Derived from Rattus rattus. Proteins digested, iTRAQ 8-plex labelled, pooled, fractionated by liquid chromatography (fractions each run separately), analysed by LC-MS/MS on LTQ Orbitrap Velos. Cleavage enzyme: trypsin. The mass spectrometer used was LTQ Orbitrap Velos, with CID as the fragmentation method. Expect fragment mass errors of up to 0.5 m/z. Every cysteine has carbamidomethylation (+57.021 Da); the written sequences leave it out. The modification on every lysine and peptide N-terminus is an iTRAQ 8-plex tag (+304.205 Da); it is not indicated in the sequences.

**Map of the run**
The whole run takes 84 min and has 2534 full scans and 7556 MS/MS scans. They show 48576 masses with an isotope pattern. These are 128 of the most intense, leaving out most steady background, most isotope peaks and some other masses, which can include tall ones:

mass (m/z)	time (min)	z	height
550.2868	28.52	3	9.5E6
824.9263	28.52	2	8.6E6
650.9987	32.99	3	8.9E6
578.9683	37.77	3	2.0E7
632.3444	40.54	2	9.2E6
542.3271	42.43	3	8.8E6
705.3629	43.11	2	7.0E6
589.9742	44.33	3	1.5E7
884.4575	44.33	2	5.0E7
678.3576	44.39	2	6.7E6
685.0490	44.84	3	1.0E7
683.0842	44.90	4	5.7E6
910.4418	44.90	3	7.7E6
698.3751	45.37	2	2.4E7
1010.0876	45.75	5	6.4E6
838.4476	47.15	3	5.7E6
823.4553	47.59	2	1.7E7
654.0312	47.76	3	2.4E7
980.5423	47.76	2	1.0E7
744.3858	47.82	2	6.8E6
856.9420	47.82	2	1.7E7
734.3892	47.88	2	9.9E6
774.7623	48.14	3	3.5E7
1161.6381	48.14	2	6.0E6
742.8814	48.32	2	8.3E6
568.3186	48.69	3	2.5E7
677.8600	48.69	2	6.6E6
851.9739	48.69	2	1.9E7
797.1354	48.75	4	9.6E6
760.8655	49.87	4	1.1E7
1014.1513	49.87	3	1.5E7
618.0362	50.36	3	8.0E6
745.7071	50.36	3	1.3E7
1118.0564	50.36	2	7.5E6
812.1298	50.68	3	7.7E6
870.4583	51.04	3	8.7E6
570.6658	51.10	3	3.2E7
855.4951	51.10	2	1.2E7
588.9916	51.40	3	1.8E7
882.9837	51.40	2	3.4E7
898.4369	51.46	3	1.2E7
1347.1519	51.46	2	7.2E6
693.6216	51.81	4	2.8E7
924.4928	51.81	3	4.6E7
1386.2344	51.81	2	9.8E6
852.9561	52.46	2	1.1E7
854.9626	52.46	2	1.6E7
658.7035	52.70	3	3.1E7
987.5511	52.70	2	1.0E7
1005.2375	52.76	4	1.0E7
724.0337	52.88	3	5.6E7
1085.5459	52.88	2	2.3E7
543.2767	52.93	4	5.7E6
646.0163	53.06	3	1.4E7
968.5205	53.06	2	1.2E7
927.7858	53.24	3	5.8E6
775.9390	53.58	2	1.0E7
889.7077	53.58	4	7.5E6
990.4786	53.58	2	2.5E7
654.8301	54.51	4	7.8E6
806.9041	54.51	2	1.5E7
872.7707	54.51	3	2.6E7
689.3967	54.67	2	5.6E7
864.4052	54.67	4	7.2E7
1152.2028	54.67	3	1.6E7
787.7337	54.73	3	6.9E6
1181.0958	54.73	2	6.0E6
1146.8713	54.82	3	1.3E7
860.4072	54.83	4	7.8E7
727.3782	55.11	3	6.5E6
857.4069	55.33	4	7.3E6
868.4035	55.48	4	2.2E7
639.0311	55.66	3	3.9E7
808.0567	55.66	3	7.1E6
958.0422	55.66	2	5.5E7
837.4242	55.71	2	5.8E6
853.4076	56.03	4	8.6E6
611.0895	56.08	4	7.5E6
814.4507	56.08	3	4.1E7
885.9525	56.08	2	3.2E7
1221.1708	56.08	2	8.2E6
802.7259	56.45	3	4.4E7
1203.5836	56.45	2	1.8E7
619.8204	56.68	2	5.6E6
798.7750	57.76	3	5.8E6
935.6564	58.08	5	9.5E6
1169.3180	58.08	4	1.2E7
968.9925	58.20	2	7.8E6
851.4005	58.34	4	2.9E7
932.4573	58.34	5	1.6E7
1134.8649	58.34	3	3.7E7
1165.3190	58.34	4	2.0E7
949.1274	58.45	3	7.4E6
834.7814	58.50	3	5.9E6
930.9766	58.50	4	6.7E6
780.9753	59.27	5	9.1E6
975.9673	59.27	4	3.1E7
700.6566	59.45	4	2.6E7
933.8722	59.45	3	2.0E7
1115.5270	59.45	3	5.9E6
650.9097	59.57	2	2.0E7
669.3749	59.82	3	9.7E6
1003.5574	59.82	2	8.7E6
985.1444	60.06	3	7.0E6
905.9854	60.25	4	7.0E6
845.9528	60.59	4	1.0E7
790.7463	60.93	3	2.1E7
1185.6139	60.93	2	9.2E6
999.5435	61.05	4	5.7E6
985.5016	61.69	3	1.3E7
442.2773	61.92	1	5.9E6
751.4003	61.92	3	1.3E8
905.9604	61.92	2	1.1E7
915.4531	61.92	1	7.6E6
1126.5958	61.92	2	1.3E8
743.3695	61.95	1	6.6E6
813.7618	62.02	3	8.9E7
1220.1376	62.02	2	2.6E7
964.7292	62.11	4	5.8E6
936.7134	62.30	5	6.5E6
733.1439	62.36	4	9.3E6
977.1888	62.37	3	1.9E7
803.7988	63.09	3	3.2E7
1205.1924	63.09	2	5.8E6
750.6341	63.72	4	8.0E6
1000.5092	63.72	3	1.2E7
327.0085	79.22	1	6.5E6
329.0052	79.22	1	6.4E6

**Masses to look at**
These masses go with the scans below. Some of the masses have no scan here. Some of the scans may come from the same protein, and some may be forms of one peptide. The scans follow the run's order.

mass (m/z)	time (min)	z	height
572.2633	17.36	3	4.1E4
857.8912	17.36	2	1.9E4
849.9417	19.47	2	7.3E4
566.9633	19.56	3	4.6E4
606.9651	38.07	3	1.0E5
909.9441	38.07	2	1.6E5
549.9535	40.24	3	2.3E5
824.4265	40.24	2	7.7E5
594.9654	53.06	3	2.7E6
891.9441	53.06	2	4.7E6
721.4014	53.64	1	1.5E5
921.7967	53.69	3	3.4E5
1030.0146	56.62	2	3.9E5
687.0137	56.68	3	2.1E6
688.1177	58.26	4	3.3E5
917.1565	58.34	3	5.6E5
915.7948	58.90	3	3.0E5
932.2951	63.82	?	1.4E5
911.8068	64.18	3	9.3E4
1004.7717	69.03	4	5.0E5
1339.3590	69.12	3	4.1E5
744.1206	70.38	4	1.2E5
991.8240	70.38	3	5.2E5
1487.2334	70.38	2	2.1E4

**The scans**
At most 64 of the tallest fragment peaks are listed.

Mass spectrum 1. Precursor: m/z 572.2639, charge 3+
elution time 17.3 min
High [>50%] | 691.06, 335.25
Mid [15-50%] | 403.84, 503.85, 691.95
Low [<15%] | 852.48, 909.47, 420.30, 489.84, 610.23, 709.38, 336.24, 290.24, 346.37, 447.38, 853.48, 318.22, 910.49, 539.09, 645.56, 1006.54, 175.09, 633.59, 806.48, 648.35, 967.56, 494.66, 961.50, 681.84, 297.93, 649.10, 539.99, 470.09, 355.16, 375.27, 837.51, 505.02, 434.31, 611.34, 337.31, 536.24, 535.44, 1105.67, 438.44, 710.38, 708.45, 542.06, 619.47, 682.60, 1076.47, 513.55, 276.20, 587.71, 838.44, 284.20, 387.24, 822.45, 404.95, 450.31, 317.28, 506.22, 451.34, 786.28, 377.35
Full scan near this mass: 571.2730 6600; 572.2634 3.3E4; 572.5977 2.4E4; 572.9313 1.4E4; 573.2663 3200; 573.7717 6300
Top candidate: DRDDSLVCDCR
Confidence: 0.99
Could also be: nothing close
Protein: Netrin-1 (Ntn1, Q924Z9, Rattus norvegicus)
Assigned peaks: 691.06 b9++, 335.25 y2, 403.84 b4++, 503.85 b6++ or y8-H2O++, 909.47 y7, 420.30 b1, 610.23 y4, 709.38 y5, 318.22 y2-NH3, 910.49 y7 M+1, 1006.54 b6, 175.09 y1, 806.48 b4, 648.35 y10++, 355.16 y5++, 611.34 y4 M+1, 1105.67 b7, 710.38 y5 M+1, 822.45 y6, 450.31 y3

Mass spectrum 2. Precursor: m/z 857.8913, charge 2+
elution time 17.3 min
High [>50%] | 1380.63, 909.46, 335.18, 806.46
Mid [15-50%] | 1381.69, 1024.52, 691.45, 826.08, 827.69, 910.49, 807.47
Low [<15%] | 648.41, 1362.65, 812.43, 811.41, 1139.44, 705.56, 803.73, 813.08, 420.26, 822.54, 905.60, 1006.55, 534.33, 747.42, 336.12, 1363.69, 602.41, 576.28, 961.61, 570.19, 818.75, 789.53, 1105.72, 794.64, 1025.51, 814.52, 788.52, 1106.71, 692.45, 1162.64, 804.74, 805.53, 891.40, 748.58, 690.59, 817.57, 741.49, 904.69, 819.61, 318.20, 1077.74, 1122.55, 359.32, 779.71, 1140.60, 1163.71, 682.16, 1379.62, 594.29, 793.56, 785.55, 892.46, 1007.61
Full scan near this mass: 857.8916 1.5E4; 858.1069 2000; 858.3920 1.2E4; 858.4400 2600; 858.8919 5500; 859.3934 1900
Same neutral mass as scan 1, in a different charge state and at about the same time. Recurring here: that scan's b1, b4, b6, b7, y2, y6, y7 and y10++.
Top candidate: DRDDSLVCDCR
Confidence: 0.99
Could also be: nothing close
Protein: Netrin-1 (Ntn1, Q924Z9, Rattus norvegicus)
Assigned peaks: 1380.63 b9, 909.46 y7, 335.18 y2, 806.46 b4, 1381.69 b9 M+1, 1024.52 y8, 691.45 b3, 910.49 y7 M+1, 807.47 b4 M+1, 648.41 y10++, 1362.65 b9-H2O, 1139.44 y9, 420.26 b1, 822.54 y6, 1006.55 b6, 576.28 b2, 570.19 y9++, 789.53 b4-NH3, 1105.72 b7, 1025.51 y8 M+1, 788.52 b4-H2O, 692.45 b3 M+1, 891.40 y7-H2O, 318.20 y2-NH3, 1122.55 y9-NH3, 1140.60 y9 M+1, 1007.61 b6 M+1

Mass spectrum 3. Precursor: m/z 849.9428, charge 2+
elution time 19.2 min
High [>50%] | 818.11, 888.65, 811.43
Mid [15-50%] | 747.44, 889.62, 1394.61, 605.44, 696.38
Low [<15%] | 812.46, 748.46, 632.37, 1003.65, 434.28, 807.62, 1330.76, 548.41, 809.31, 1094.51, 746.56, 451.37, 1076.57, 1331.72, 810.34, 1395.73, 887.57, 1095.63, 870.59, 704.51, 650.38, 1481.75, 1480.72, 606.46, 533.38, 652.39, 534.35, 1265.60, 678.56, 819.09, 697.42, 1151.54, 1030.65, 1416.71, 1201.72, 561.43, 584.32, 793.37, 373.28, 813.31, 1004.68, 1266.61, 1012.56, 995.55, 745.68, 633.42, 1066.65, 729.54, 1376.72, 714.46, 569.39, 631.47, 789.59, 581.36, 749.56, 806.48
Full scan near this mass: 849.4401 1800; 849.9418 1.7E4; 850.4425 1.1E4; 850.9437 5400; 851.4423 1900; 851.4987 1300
Top candidate: EM(ox)DDPSVGPK
Confidence: 0.99
Could also be: nothing close
Protein: Splicing factor 3b, subunit 2 (Predicted), isoform CRA_a (Sf3b2, A6HZ38, Rattus norvegicus)
Assigned peaks: 888.65 y6, 811.43 b4, 889.62 y6 M+1, 605.44 y3, 696.38 b3, 812.46 b4 M+1, 1003.65 y7, 434.28 b1, 548.41 y2, 1094.51 b7, 451.37 y1, 1076.57 b7-H2O, 1095.63 b7 M+1, 870.59 y6-H2O, 704.51 y4, 606.46 y3 M+1, 1265.60 y9, 697.42 b3 M+1, 1151.54 b8, 793.37 b4-H2O, 1004.68 y7 M+1, 1266.61 y9 M+1, 995.55 b6, 581.36 b2

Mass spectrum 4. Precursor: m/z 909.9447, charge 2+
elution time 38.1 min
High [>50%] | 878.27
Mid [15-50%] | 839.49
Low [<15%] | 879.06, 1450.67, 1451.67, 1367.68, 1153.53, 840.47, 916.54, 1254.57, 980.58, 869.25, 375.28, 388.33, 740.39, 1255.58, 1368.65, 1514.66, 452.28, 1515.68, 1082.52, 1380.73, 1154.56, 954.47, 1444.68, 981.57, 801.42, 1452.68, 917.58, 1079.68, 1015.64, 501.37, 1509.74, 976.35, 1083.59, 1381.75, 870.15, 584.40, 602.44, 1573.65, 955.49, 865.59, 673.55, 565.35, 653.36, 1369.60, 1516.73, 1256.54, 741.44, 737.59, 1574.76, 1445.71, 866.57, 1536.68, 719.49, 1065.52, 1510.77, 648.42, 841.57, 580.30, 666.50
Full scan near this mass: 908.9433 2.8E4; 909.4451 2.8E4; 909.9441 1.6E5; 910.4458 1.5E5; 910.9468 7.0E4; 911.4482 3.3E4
Top candidate: M(ox)LTAQDVSYDEAR
Confidence: 0.99
Could also be: nothing close
Protein: Spectrin beta chain, non-erythrocytic 2 (Sptbn2, Q9QWN8, Rattus norvegicus)
Assigned peaks: 839.49 y7, 1367.68 y12, 1153.53 y10, 840.47 y7 M+1, 1254.57 y11, 980.58 b6, 375.28 y3, 740.39 y6, 1255.58 y11 M+1, 1368.65 y12 M+1, 452.28 b1, 1082.52 y9, 1154.56 y10 M+1, 954.47 y8, 1444.68 b10, 981.57 b6 M+1, 1079.68 b7, 1083.59 y9 M+1, 955.49 y8 M+1, 653.36 y5, 741.44 y6 M+1, 1445.71 b10 M+1

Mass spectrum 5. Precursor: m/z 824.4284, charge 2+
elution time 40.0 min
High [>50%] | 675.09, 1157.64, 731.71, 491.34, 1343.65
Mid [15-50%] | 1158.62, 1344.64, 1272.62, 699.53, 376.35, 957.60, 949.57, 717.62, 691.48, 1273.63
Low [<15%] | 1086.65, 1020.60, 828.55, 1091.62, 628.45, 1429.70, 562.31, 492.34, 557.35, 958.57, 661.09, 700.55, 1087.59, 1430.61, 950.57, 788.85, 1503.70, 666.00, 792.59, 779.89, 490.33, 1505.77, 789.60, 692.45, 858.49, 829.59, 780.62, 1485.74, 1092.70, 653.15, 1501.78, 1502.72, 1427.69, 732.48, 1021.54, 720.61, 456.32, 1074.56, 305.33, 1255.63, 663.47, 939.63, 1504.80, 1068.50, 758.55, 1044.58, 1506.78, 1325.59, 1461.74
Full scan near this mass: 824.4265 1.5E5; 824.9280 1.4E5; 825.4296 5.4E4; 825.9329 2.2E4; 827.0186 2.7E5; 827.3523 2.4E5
Top candidate: ADAEEEAATRIPA
Confidence: 0.99
Could also be: nothing close
Protein: Cytoplasmic dynein 1 intermediate chain 2 (Dync1i2, Q62871, Rattus norvegicus)
Assigned peaks: 675.09 b10++, 1157.64 y11, 731.71 b11++, 491.34 b2, 1158.62 y11 M+1, 1272.62 y12, 699.53 y7, 376.35 b1, 957.60 y9, 949.57 b6, 691.48 b4, 1273.63 y12 M+1, 1086.65 y10, 1020.60 b7, 828.55 y8, 1091.62 b8, 628.45 y6, 562.31 b3, 492.34 b2 M+1, 557.35 y5, 958.57 y9 M+1, 700.55 y7 M+1, 1087.59 y10 M+1, 950.57 b6 M+1, 792.59 a5, 692.45 b4 M+1, 829.59 y8 M+1, 1092.70 b8 M+1, 1021.54 b7 M+1, 456.32 y4, 1074.56 b8-NH3, 1255.63 y12-NH3, 663.47 a4, 939.63 y9-H2O, 1461.74 b11

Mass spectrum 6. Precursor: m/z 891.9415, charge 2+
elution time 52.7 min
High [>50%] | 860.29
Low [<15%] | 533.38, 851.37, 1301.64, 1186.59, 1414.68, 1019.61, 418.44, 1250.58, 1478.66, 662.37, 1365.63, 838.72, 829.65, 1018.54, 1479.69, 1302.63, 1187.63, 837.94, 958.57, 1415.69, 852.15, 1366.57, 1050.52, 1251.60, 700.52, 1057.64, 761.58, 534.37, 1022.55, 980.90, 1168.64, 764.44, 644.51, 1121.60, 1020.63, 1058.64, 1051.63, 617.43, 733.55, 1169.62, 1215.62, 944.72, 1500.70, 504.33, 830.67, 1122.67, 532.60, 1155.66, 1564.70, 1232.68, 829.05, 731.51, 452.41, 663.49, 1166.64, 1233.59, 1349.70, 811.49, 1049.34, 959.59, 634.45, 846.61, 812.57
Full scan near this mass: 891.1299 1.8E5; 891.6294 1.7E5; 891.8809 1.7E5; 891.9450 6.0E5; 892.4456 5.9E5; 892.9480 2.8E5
Top candidate: IDEVEEM(ox)LTNNR
Confidence: 0.99
Could also be: nothing close
Protein: NADH dehydrogenase [ubiquinone] iron-sulfur protein 2, mitochondrial (Ndufs2, Q641Y2, Rattus norvegicus)
Assigned peaks: 533.38 b2, 1019.61 b6, 418.44 b1, 1250.58 y10, 662.37 b3, 1365.63 y11, 1366.57 y11 M+1, 1251.60 y10 M+1, 761.58 b4, 534.37 b2 M+1, 1022.55 y8, 1020.63 b6 M+1, 504.33 y4, 663.49 b3 M+1, 1166.64 b7

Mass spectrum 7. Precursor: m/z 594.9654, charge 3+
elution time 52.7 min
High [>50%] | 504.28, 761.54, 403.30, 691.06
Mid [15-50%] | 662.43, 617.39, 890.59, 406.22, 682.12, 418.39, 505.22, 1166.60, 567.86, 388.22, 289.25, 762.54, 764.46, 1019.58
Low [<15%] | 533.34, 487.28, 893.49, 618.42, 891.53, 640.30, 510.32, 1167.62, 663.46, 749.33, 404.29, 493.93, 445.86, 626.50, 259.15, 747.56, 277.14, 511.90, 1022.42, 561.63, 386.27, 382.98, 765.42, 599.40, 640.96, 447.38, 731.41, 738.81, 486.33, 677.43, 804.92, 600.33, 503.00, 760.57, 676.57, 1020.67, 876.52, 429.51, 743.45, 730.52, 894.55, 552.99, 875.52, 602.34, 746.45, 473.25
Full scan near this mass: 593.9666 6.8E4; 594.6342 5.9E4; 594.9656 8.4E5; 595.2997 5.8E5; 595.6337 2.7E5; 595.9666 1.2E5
The same neutral mass as scan 6, at another charge and at about the same time. Recurring here: that scan's b1, b2, b3, b4, b6, b7, y4 and y8.
Top candidate: IDEVEEM(ox)LTNNR
Confidence: 0.99
Could also be: nothing close
Protein: NADH dehydrogenase [ubiquinone] iron-sulfur protein 2, mitochondrial (Ndufs2, Q641Y2, Rattus norvegicus)
Assigned peaks: 504.28 y4, 761.54 b4, 403.30 y3, 691.06 b9++, 662.43 b3, 617.39 y5, 890.59 b5, 682.12 b9-H2O++, 418.39 b1, 505.22 y4 M+1, 1166.60 b7, 289.25 y2, 762.54 b4 M+1, 764.46 y6, 1019.58 b6, 533.34 b2, 487.28 y4-NH3, 893.49 y7, 618.42 y5 M+1, 891.53 b5 M+1, 640.30 b8++, 510.32 b6++, 1167.62 b7 M+1, 663.46 b3 M+1, 404.29 y3 M+1, 445.86 b5++, 511.90 y8++, 1022.42 y8, 386.27 y3-NH3, 382.98 y6++, 765.42 y6 M+1, 599.40 y5-H2O, 447.38 y7++, 486.33 y4-H2O, 804.92 b11++, 1020.67 b6 M+1, 743.45 b4-H2O, 894.55 y7 M+1, 875.52 y7-H2O, 746.45 y6-H2O

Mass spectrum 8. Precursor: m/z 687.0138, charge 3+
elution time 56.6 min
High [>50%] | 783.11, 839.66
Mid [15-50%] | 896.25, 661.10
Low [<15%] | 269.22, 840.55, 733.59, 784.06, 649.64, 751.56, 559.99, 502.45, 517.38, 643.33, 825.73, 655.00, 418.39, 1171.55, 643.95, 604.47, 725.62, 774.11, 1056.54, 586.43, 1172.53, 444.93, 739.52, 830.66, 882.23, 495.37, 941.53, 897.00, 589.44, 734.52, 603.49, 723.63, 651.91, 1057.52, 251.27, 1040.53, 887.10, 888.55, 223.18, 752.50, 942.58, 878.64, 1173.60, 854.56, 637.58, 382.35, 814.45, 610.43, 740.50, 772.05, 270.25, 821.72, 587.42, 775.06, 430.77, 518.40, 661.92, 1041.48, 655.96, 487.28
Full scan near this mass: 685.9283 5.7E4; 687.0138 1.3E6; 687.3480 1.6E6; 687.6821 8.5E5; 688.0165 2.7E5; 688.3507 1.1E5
Top candidate: LVSFHDDSDEDLLHI
Confidence: 0.99
Could also be: nothing close
Protein: Cation-independent mannose-6-phosphate receptor (Igf2r, G3V824, Rattus norvegicus)
Assigned peaks: 783.11 b11++, 839.66 b12++, 896.25 b13++, 661.10 b9++, 269.22 y2, 733.59 b4-H2O, 751.56 b4, 559.99 b7++, 502.45 b6++, 517.38 b2, 643.33 b14+++, 655.00 y11++, 418.39 b1, 1171.55 y10, 604.47 b3, 725.62 b10++, 1056.54 y9, 1172.53 y10 M+1, 444.93 b5++, 739.52 y6, 495.37 y4, 941.53 y8, 734.52 b4-H2O M+1, 603.49 b8++, 651.91 b9-H2O++, 1057.52 y9 M+1, 251.27 y2-H2O, 888.55 b5, 752.50 b4 M+1, 942.58 y8 M+1, 854.56 y7, 382.35 y3, 610.43 y5, 740.50 y6 M+1, 772.05 y13++, 518.40 b2 M+1

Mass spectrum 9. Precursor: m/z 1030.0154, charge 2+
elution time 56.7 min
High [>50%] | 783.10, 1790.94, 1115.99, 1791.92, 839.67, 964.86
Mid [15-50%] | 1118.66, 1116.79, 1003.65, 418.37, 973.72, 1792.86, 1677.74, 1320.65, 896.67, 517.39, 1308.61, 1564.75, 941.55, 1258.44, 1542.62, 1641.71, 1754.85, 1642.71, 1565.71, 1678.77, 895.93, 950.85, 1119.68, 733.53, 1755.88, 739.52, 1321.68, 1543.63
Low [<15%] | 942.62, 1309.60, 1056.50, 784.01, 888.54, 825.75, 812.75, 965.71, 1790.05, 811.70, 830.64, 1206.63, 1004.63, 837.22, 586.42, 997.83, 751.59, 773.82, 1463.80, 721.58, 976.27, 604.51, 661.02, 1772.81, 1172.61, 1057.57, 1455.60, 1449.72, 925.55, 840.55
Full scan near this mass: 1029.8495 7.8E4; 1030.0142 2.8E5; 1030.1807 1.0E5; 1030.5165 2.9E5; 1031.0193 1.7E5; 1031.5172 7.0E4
The same neutral mass as scan 8, at another charge and at about the same time. Shared peaks include that scan's b4, b5, b9++, b11++, b12++, y6, y8 and y9.
Top candidate: LVSFHDDSDEDLLHI
Confidence: 0.99
Could also be: nothing close
Protein: Cation-independent mannose-6-phosphate receptor (Igf2r, G3V824, Rattus norvegicus)
Assigned peaks: 783.10 b11++, 1790.94 b13, 1791.92 b13 M+1, 839.67 b12++, 964.86 b14++, 1118.66 b7, 1003.65 b6, 418.37 b1, 1677.74 b12, 1320.65 b9, 517.39 b2, 1308.61 y11, 1564.75 b11, 941.55 y8, 1542.62 y13, 1641.71 y14, 1642.71 y14 M+1, 1565.71 b11 M+1, 1678.77 b12 M+1, 1119.68 b7 M+1, 733.53 b4-H2O, 739.52 y6, 1321.68 b9 M+1, 1543.63 y13 M+1, 942.62 y8 M+1, 1309.60 y11 M+1, 1056.50 y9, 888.54 b5, 1004.63 b6 M+1, 586.42 b3-H2O or y10++, 751.59 b4, 604.51 b3, 661.02 b9++, 1772.81 b13-H2O, 1057.57 y9 M+1, 1455.60 y12, 1449.72 b10

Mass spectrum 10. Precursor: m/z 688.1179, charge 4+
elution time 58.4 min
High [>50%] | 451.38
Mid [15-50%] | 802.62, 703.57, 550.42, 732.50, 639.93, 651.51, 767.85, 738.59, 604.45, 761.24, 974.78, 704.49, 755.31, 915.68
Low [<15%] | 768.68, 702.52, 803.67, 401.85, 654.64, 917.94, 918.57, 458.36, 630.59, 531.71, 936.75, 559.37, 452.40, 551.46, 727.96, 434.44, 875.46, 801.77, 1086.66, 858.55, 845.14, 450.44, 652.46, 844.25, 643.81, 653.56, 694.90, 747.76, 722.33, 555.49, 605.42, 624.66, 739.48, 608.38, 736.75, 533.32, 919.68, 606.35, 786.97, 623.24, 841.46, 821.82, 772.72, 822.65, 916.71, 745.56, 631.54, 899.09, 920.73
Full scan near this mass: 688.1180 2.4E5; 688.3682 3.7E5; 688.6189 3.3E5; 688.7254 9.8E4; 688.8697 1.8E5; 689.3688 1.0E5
Top candidate: EVAVVLM(ox)DTQGAFDSQSTVK
Confidence: 0.99
Could also be: nothing close
Protein: Atlastin-3 (Atl3, Q0ZHH6, Rattus norvegicus)
Assigned peaks: 451.38 y1, 802.62 b5, 703.57 b4, 550.42 y2, 732.50 b11++, 639.93 b9++, 651.51 y3, 738.59 y4, 604.45 b3, 974.78 y15++, 704.49 b4 M+1, 915.68 b6, 803.67 b5 M+1, 917.94 y14++, 452.40 y1 M+1, 551.46 y2 M+1, 652.46 y3 M+1, 605.42 b3 M+1, 739.48 y4 M+1, 608.38 y8++, 533.32 b2, 786.97 y12++, 841.46 b13++, 916.71 b6 M+1, 899.09 b14++

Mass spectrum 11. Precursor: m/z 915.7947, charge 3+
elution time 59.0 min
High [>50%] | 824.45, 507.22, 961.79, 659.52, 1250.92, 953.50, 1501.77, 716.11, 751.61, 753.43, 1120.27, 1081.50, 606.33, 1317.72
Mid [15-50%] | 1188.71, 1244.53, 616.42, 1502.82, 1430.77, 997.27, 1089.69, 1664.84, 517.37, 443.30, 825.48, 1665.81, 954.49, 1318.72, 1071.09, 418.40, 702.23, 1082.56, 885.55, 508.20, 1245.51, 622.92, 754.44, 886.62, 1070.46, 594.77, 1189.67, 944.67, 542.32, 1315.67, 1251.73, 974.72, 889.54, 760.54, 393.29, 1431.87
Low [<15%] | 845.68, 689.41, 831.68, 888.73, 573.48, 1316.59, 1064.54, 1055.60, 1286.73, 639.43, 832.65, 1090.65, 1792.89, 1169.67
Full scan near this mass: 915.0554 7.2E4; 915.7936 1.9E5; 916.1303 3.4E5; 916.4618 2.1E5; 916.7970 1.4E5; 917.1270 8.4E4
Top candidate: LVVTQEDVELAYQEAM(ox)VNM(ox)AR
Confidence: 0.99
Could also be: nothing close
Protein: Selenide, water dikinase 1 (Sephs1, A6JLZ9, Rattus norvegicus)
Assigned peaks: 824.45 y7, 507.22 y4, 961.79 b14++, 659.52 b9++, 1250.92 b19++, 953.50 y8, 1501.77 b11, 716.11 b10++, 751.61 b11++, 753.43 y6, 1120.27 b17++, 1081.50 y9, 606.33 y5, 1317.72 b9, 1188.71 b8, 1244.53 y10, 616.42 b3, 1502.82 b11 M+1, 1430.77 b10, 997.27 b15++, 1089.69 b7, 1664.84 b12, 517.37 b2, 825.48 y7 M+1, 1665.81 b12 M+1, 954.49 y8 M+1, 1318.72 b9 M+1, 418.40 b1, 1082.56 y9 M+1, 508.20 y4 M+1, 1245.51 y10 M+1, 622.92 y10++, 754.44 y6 M+1, 1070.46 b16++, 1189.67 b8 M+1, 1315.67 y11, 974.72 b6, 393.29 y3, 1431.87 b10 M+1, 845.68 b5, 1316.59 y11 M+1, 1064.54 y9-NH3, 1090.65 b7 M+1, 1792.89 b13

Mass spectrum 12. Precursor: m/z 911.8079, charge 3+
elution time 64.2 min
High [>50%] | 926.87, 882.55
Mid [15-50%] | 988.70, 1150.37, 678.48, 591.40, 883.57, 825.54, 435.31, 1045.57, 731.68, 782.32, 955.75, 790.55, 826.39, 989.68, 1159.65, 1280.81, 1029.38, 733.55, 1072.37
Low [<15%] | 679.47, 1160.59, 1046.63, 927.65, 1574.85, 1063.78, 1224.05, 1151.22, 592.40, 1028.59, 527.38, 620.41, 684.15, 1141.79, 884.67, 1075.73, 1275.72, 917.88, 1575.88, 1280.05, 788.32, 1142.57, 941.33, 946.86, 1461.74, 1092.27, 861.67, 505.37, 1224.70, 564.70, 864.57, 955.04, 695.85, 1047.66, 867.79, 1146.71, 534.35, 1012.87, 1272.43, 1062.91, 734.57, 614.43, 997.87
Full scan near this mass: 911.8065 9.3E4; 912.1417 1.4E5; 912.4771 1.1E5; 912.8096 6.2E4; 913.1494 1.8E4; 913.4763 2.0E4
Top candidate: TVDIGVVSAEDALNYGFSGVM(ox)LR
Confidence: 0.99
Could also be: nothing close
Protein: NADH dehydrogenase [ubiquinone] iron-sulfur protein 2, mitochondrial (Ndufs2, Q641Y2, Rattus norvegicus)
Assigned peaks: 926.87 b15++, 882.55 y8, 988.70 b7, 1150.37 b20++, 678.48 y6, 591.40 y5, 883.57 y8 M+1, 825.54 y7, 435.31 y3, 1045.57 y9, 731.68 b12++, 790.55 b5, 989.68 b7 M+1, 1159.65 y10, 733.55 b4, 1072.37 b18++, 679.47 y6 M+1, 1160.59 y10 M+1, 1046.63 y9 M+1, 1574.85 b13, 1224.05 b21++, 1028.59 b17++ or y9-NH3, 620.41 b3, 1075.73 b8, 1275.72 b10, 1575.88 b13 M+1, 788.32 b13++, 1461.74 b12, 861.67 a6, 505.37 b2, 955.04 b16++, 695.85 b11++, 1146.71 b9, 534.35 y4, 734.57 b4 M+1

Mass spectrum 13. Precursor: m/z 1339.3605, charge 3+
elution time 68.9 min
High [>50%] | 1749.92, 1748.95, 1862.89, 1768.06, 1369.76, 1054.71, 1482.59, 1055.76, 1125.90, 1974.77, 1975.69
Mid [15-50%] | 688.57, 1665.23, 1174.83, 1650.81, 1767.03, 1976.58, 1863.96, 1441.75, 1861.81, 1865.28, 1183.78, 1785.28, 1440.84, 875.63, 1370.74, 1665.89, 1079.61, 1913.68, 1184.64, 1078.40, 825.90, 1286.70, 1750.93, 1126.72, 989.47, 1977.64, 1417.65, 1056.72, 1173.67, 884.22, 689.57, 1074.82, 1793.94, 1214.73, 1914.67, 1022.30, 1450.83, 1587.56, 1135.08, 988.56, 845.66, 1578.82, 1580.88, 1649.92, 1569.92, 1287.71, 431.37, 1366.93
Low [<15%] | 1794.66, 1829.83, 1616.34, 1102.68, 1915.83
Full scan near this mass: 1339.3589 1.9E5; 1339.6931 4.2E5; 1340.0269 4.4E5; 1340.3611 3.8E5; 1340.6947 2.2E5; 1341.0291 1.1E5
Top candidate: GLDYYTGVIYEAVLLQM(ox)PTQAGEEPLGVGSIAAGGR
Confidence: 0.90
Could also be: nothing close
Protein: Histidine--tRNA ligase, cytoplasmic (Hars1, Q4QQV4, Rattus norvegicus)
Assigned peaks: 1749.92 b13 M+1, 1748.95 b13, 1369.76 y15, 1054.71 y12, 1055.76 y12 M+1, 1125.90 b17++ or y23-H2O++, 688.57 y8, 1665.23 b28++, 1767.03 y19, 1441.75 y16 M+1, 1183.78 y13, 1440.84 y16, 1370.74 y15 M+1, 1184.64 y13 M+1, 1078.40 y22++, 1286.70 b9, 1417.65 b23++, 1173.67 b8, 884.22 y19++, 689.57 y8 M+1, 1135.08 y23++, 1578.82 b11, 1649.92 b12, 1287.71 b9 M+1, 431.37 y5

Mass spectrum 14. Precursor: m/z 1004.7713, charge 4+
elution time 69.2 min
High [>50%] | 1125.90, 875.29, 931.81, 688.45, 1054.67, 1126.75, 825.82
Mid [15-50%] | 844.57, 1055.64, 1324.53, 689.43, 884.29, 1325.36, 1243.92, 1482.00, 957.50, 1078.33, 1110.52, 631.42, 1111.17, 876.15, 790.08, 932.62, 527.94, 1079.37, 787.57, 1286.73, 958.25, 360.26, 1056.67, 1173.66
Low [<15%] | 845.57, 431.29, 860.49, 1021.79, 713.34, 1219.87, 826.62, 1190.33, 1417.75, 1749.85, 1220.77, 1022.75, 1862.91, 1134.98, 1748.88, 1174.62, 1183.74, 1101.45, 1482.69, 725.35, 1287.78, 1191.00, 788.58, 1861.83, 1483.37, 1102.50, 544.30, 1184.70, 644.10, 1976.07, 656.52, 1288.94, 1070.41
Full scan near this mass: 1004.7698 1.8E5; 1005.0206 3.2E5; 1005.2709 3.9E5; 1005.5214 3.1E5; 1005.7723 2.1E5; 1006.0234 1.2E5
The same neutral mass as scan 13, at another charge and at about the same time. The peaks in common include that scan's b13, y5, y8, y12, y13, y19++, y22++ and y23++.
Top candidate: GLDYYTGVIYEAVLLQM(ox)PTQAGEEPLGVGSIAAGGR
Confidence: 0.99
Could also be: nothing close
Protein: Histidine--tRNA ligase, cytoplasmic (Hars1, Q4QQV4, Rattus norvegicus)
Assigned peaks: 1125.90 b17++ or y23-H2O++, 875.29 b13++ or y19-H2O++, 931.81 b14++, 688.45 y8, 1054.67 y12, 844.57 y10, 1055.64 y12 M+1, 1324.53 b21++, 689.43 y8 M+1, 884.29 y19++, 1482.00 b24++, 957.50 y20++ or y11, 1078.33 y22++, 631.42 y7, 790.08 b11++, 527.94 y12++, 787.57 y9, 1286.73 b9, 360.26 y4, 1173.66 b8, 845.57 y10 M+1, 431.29 y5, 1021.79 y21++, 1219.87 y25++, 1749.85 b13 M+1, 1134.98 y23++, 1748.88 b13, 1174.62 b8 M+1, 1183.74 y13, 1287.78 b9 M+1, 788.58 y9 M+1, 544.30 y6, 644.10 b9++

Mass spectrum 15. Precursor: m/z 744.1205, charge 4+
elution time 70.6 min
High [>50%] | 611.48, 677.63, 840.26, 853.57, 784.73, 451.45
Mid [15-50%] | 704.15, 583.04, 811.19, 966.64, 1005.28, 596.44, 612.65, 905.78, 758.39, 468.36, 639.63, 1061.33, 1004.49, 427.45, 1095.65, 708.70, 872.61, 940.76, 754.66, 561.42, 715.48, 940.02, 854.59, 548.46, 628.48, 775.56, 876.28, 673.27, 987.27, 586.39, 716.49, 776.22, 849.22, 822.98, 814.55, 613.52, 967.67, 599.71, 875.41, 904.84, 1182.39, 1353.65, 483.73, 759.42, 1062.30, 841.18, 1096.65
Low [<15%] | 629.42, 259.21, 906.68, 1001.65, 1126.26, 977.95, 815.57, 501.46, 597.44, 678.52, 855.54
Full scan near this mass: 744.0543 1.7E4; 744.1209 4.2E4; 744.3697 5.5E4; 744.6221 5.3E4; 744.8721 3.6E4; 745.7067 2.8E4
Top candidate: YQQELEEEITELYENFCK
Confidence: 0.99
Could also be: nothing close
Protein: Atlastin-3 (Atl3, Q0ZHH6, Rattus norvegicus)
Assigned peaks: 611.48 y2, 840.26 b11-H2O++, 853.57 b4, 784.73 b10++, 451.45 y1, 704.15 y8++, 583.04 y6++, 811.19 y10++, 966.64 b5, 596.44 b2, 612.65 y2 M+1, 905.78 b12++, 758.39 y3, 468.36 b1, 639.63 y7++, 1061.33 y14++, 1004.49 y13++, 1095.65 b6, 872.61 y4, 754.66 y9++, 940.02 y12++, 775.56 b10-H2O++, 987.27 b13++, 849.22 b11++, 967.67 b5 M+1, 875.41 y11++, 1182.39 b16++, 1353.65 b8, 759.42 y3 M+1, 1096.65 b6 M+1, 1001.65 y5, 501.46 y5++, 597.44 b2 M+1

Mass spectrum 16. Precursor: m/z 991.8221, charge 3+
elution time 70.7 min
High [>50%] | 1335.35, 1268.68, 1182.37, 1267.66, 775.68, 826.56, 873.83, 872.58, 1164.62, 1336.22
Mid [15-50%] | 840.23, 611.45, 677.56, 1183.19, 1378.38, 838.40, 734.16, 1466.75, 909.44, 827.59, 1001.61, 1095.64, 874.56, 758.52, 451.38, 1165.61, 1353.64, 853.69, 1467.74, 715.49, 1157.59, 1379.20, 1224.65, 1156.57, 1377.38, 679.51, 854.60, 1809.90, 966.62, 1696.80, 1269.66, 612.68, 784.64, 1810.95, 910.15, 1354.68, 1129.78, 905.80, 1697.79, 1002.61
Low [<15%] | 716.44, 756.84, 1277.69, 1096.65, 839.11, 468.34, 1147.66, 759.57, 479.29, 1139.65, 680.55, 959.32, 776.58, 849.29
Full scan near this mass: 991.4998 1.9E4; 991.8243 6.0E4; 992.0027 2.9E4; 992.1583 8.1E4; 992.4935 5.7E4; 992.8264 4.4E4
The same neutral mass as scan 15, in a different charge state and at about the same time. Shared peaks include that scan's b11++, b12++, b16++, y1, y2, y3, y4 and y5.
Top candidate: YQQELEEEITELYENFCK
Confidence: 0.99
Could also be: nothing close
Protein: Atlastin-3 (Atl3, Q0ZHH6, Rattus norvegicus)
Assigned peaks: 1182.37 b16++, 775.68 b10-H2O++, 872.58 y4, 1164.62 y6, 840.23 b11-H2O++, 611.45 y2, 677.56 b8++, 734.16 b9++, 1466.75 b9, 1001.61 y5, 1095.64 b6, 758.52 y3, 451.38 y1, 1165.61 y6 M+1, 1353.64 b8, 1467.74 b9 M+1, 1224.65 b7, 1809.90 b12, 966.62 b5, 1696.80 b11, 784.64 b10++, 1810.95 b12 M+1, 1354.68 b8 M+1, 905.80 b12++, 1697.79 b11 M+1, 1002.61 y5 M+1, 1277.69 y7, 1096.65 b6 M+1, 468.34 b1, 1147.66 y6-NH3, 759.57 y3 M+1, 849.29 b11++

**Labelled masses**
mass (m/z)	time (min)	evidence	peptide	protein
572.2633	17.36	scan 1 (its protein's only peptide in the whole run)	DRDDSLVCDCR	Ntn1 (rests on one peptide)
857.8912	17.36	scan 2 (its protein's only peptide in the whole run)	DRDDSLVCDCR	Ntn1 (rests on one peptide)
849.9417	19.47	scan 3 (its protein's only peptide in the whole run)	EM(ox)DDPSVGPK	Sf3b2 (rests on one peptide)
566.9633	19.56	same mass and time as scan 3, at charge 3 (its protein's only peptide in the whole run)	EM(ox)DDPSVGPK	Sf3b2 (rests on one peptide)
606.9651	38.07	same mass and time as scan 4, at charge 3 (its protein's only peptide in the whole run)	M(ox)LTAQDVSYDEAR	Sptbn2 (rests on one peptide)
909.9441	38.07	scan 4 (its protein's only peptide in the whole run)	M(ox)LTAQDVSYDEAR	Sptbn2 (rests on one peptide)
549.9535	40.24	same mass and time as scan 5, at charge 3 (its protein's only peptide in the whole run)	ADAEEEAATRIPA	Dync1i2 (rests on one peptide)
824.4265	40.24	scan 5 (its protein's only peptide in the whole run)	ADAEEEAATRIPA	Dync1i2 (rests on one peptide)
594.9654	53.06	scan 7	IDEVEEM(ox)LTNNR	Ndufs2
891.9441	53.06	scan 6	IDEVEEM(ox)LTNNR	Ndufs2
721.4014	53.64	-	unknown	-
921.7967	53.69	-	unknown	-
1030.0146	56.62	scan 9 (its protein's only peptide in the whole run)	LVSFHDDSDEDLLHI	Igf2r (rests on one peptide)
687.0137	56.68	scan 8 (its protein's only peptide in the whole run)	LVSFHDDSDEDLLHI	Igf2r (rests on one peptide)
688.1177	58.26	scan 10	EVAVVLM(ox)DTQGAFDSQSTVK	Atl3
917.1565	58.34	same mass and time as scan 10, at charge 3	EVAVVLM(ox)DTQGAFDSQSTVK	Atl3
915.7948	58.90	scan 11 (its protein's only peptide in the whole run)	LVVTQEDVELAYQEAM(ox)VNM(ox)AR	Sephs1 (rests on one peptide)
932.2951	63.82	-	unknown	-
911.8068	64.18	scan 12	TVDIGVVSAEDALNYGFSGVM(ox)LR	Ndufs2
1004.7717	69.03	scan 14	GLDYYTGVIYEAVLLQM(ox)PTQAGEEPLGVGSIAAGGR	Hars1
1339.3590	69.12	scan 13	GLDYYTGVIYEAVLLQM(ox)PTQAGEEPLGVGSIAAGGR	Hars1
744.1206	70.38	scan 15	YQQELEEEITELYENFCK	Atl3
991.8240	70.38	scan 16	YQQELEEEITELYENFCK	Atl3
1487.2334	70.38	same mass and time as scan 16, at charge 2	YQQELEEEITELYENFCK	Atl3

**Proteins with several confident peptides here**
- Scans 6, 7 and 12: 2 peptides of NADH dehydrogenase [ubiquinone] iron-sulfur protein 2, mitochondrial (Ndufs2, Q641Y2, Rattus norvegicus). These scans cover residues 255-266 and 272-294 of its 463 residues.
- Scans 10, 15 and 16: 2 peptides of Atlastin-3 (Atl3, Q0ZHH6, Rattus norvegicus). These scans cover residues 135-154 and 413-430 of its 541 residues.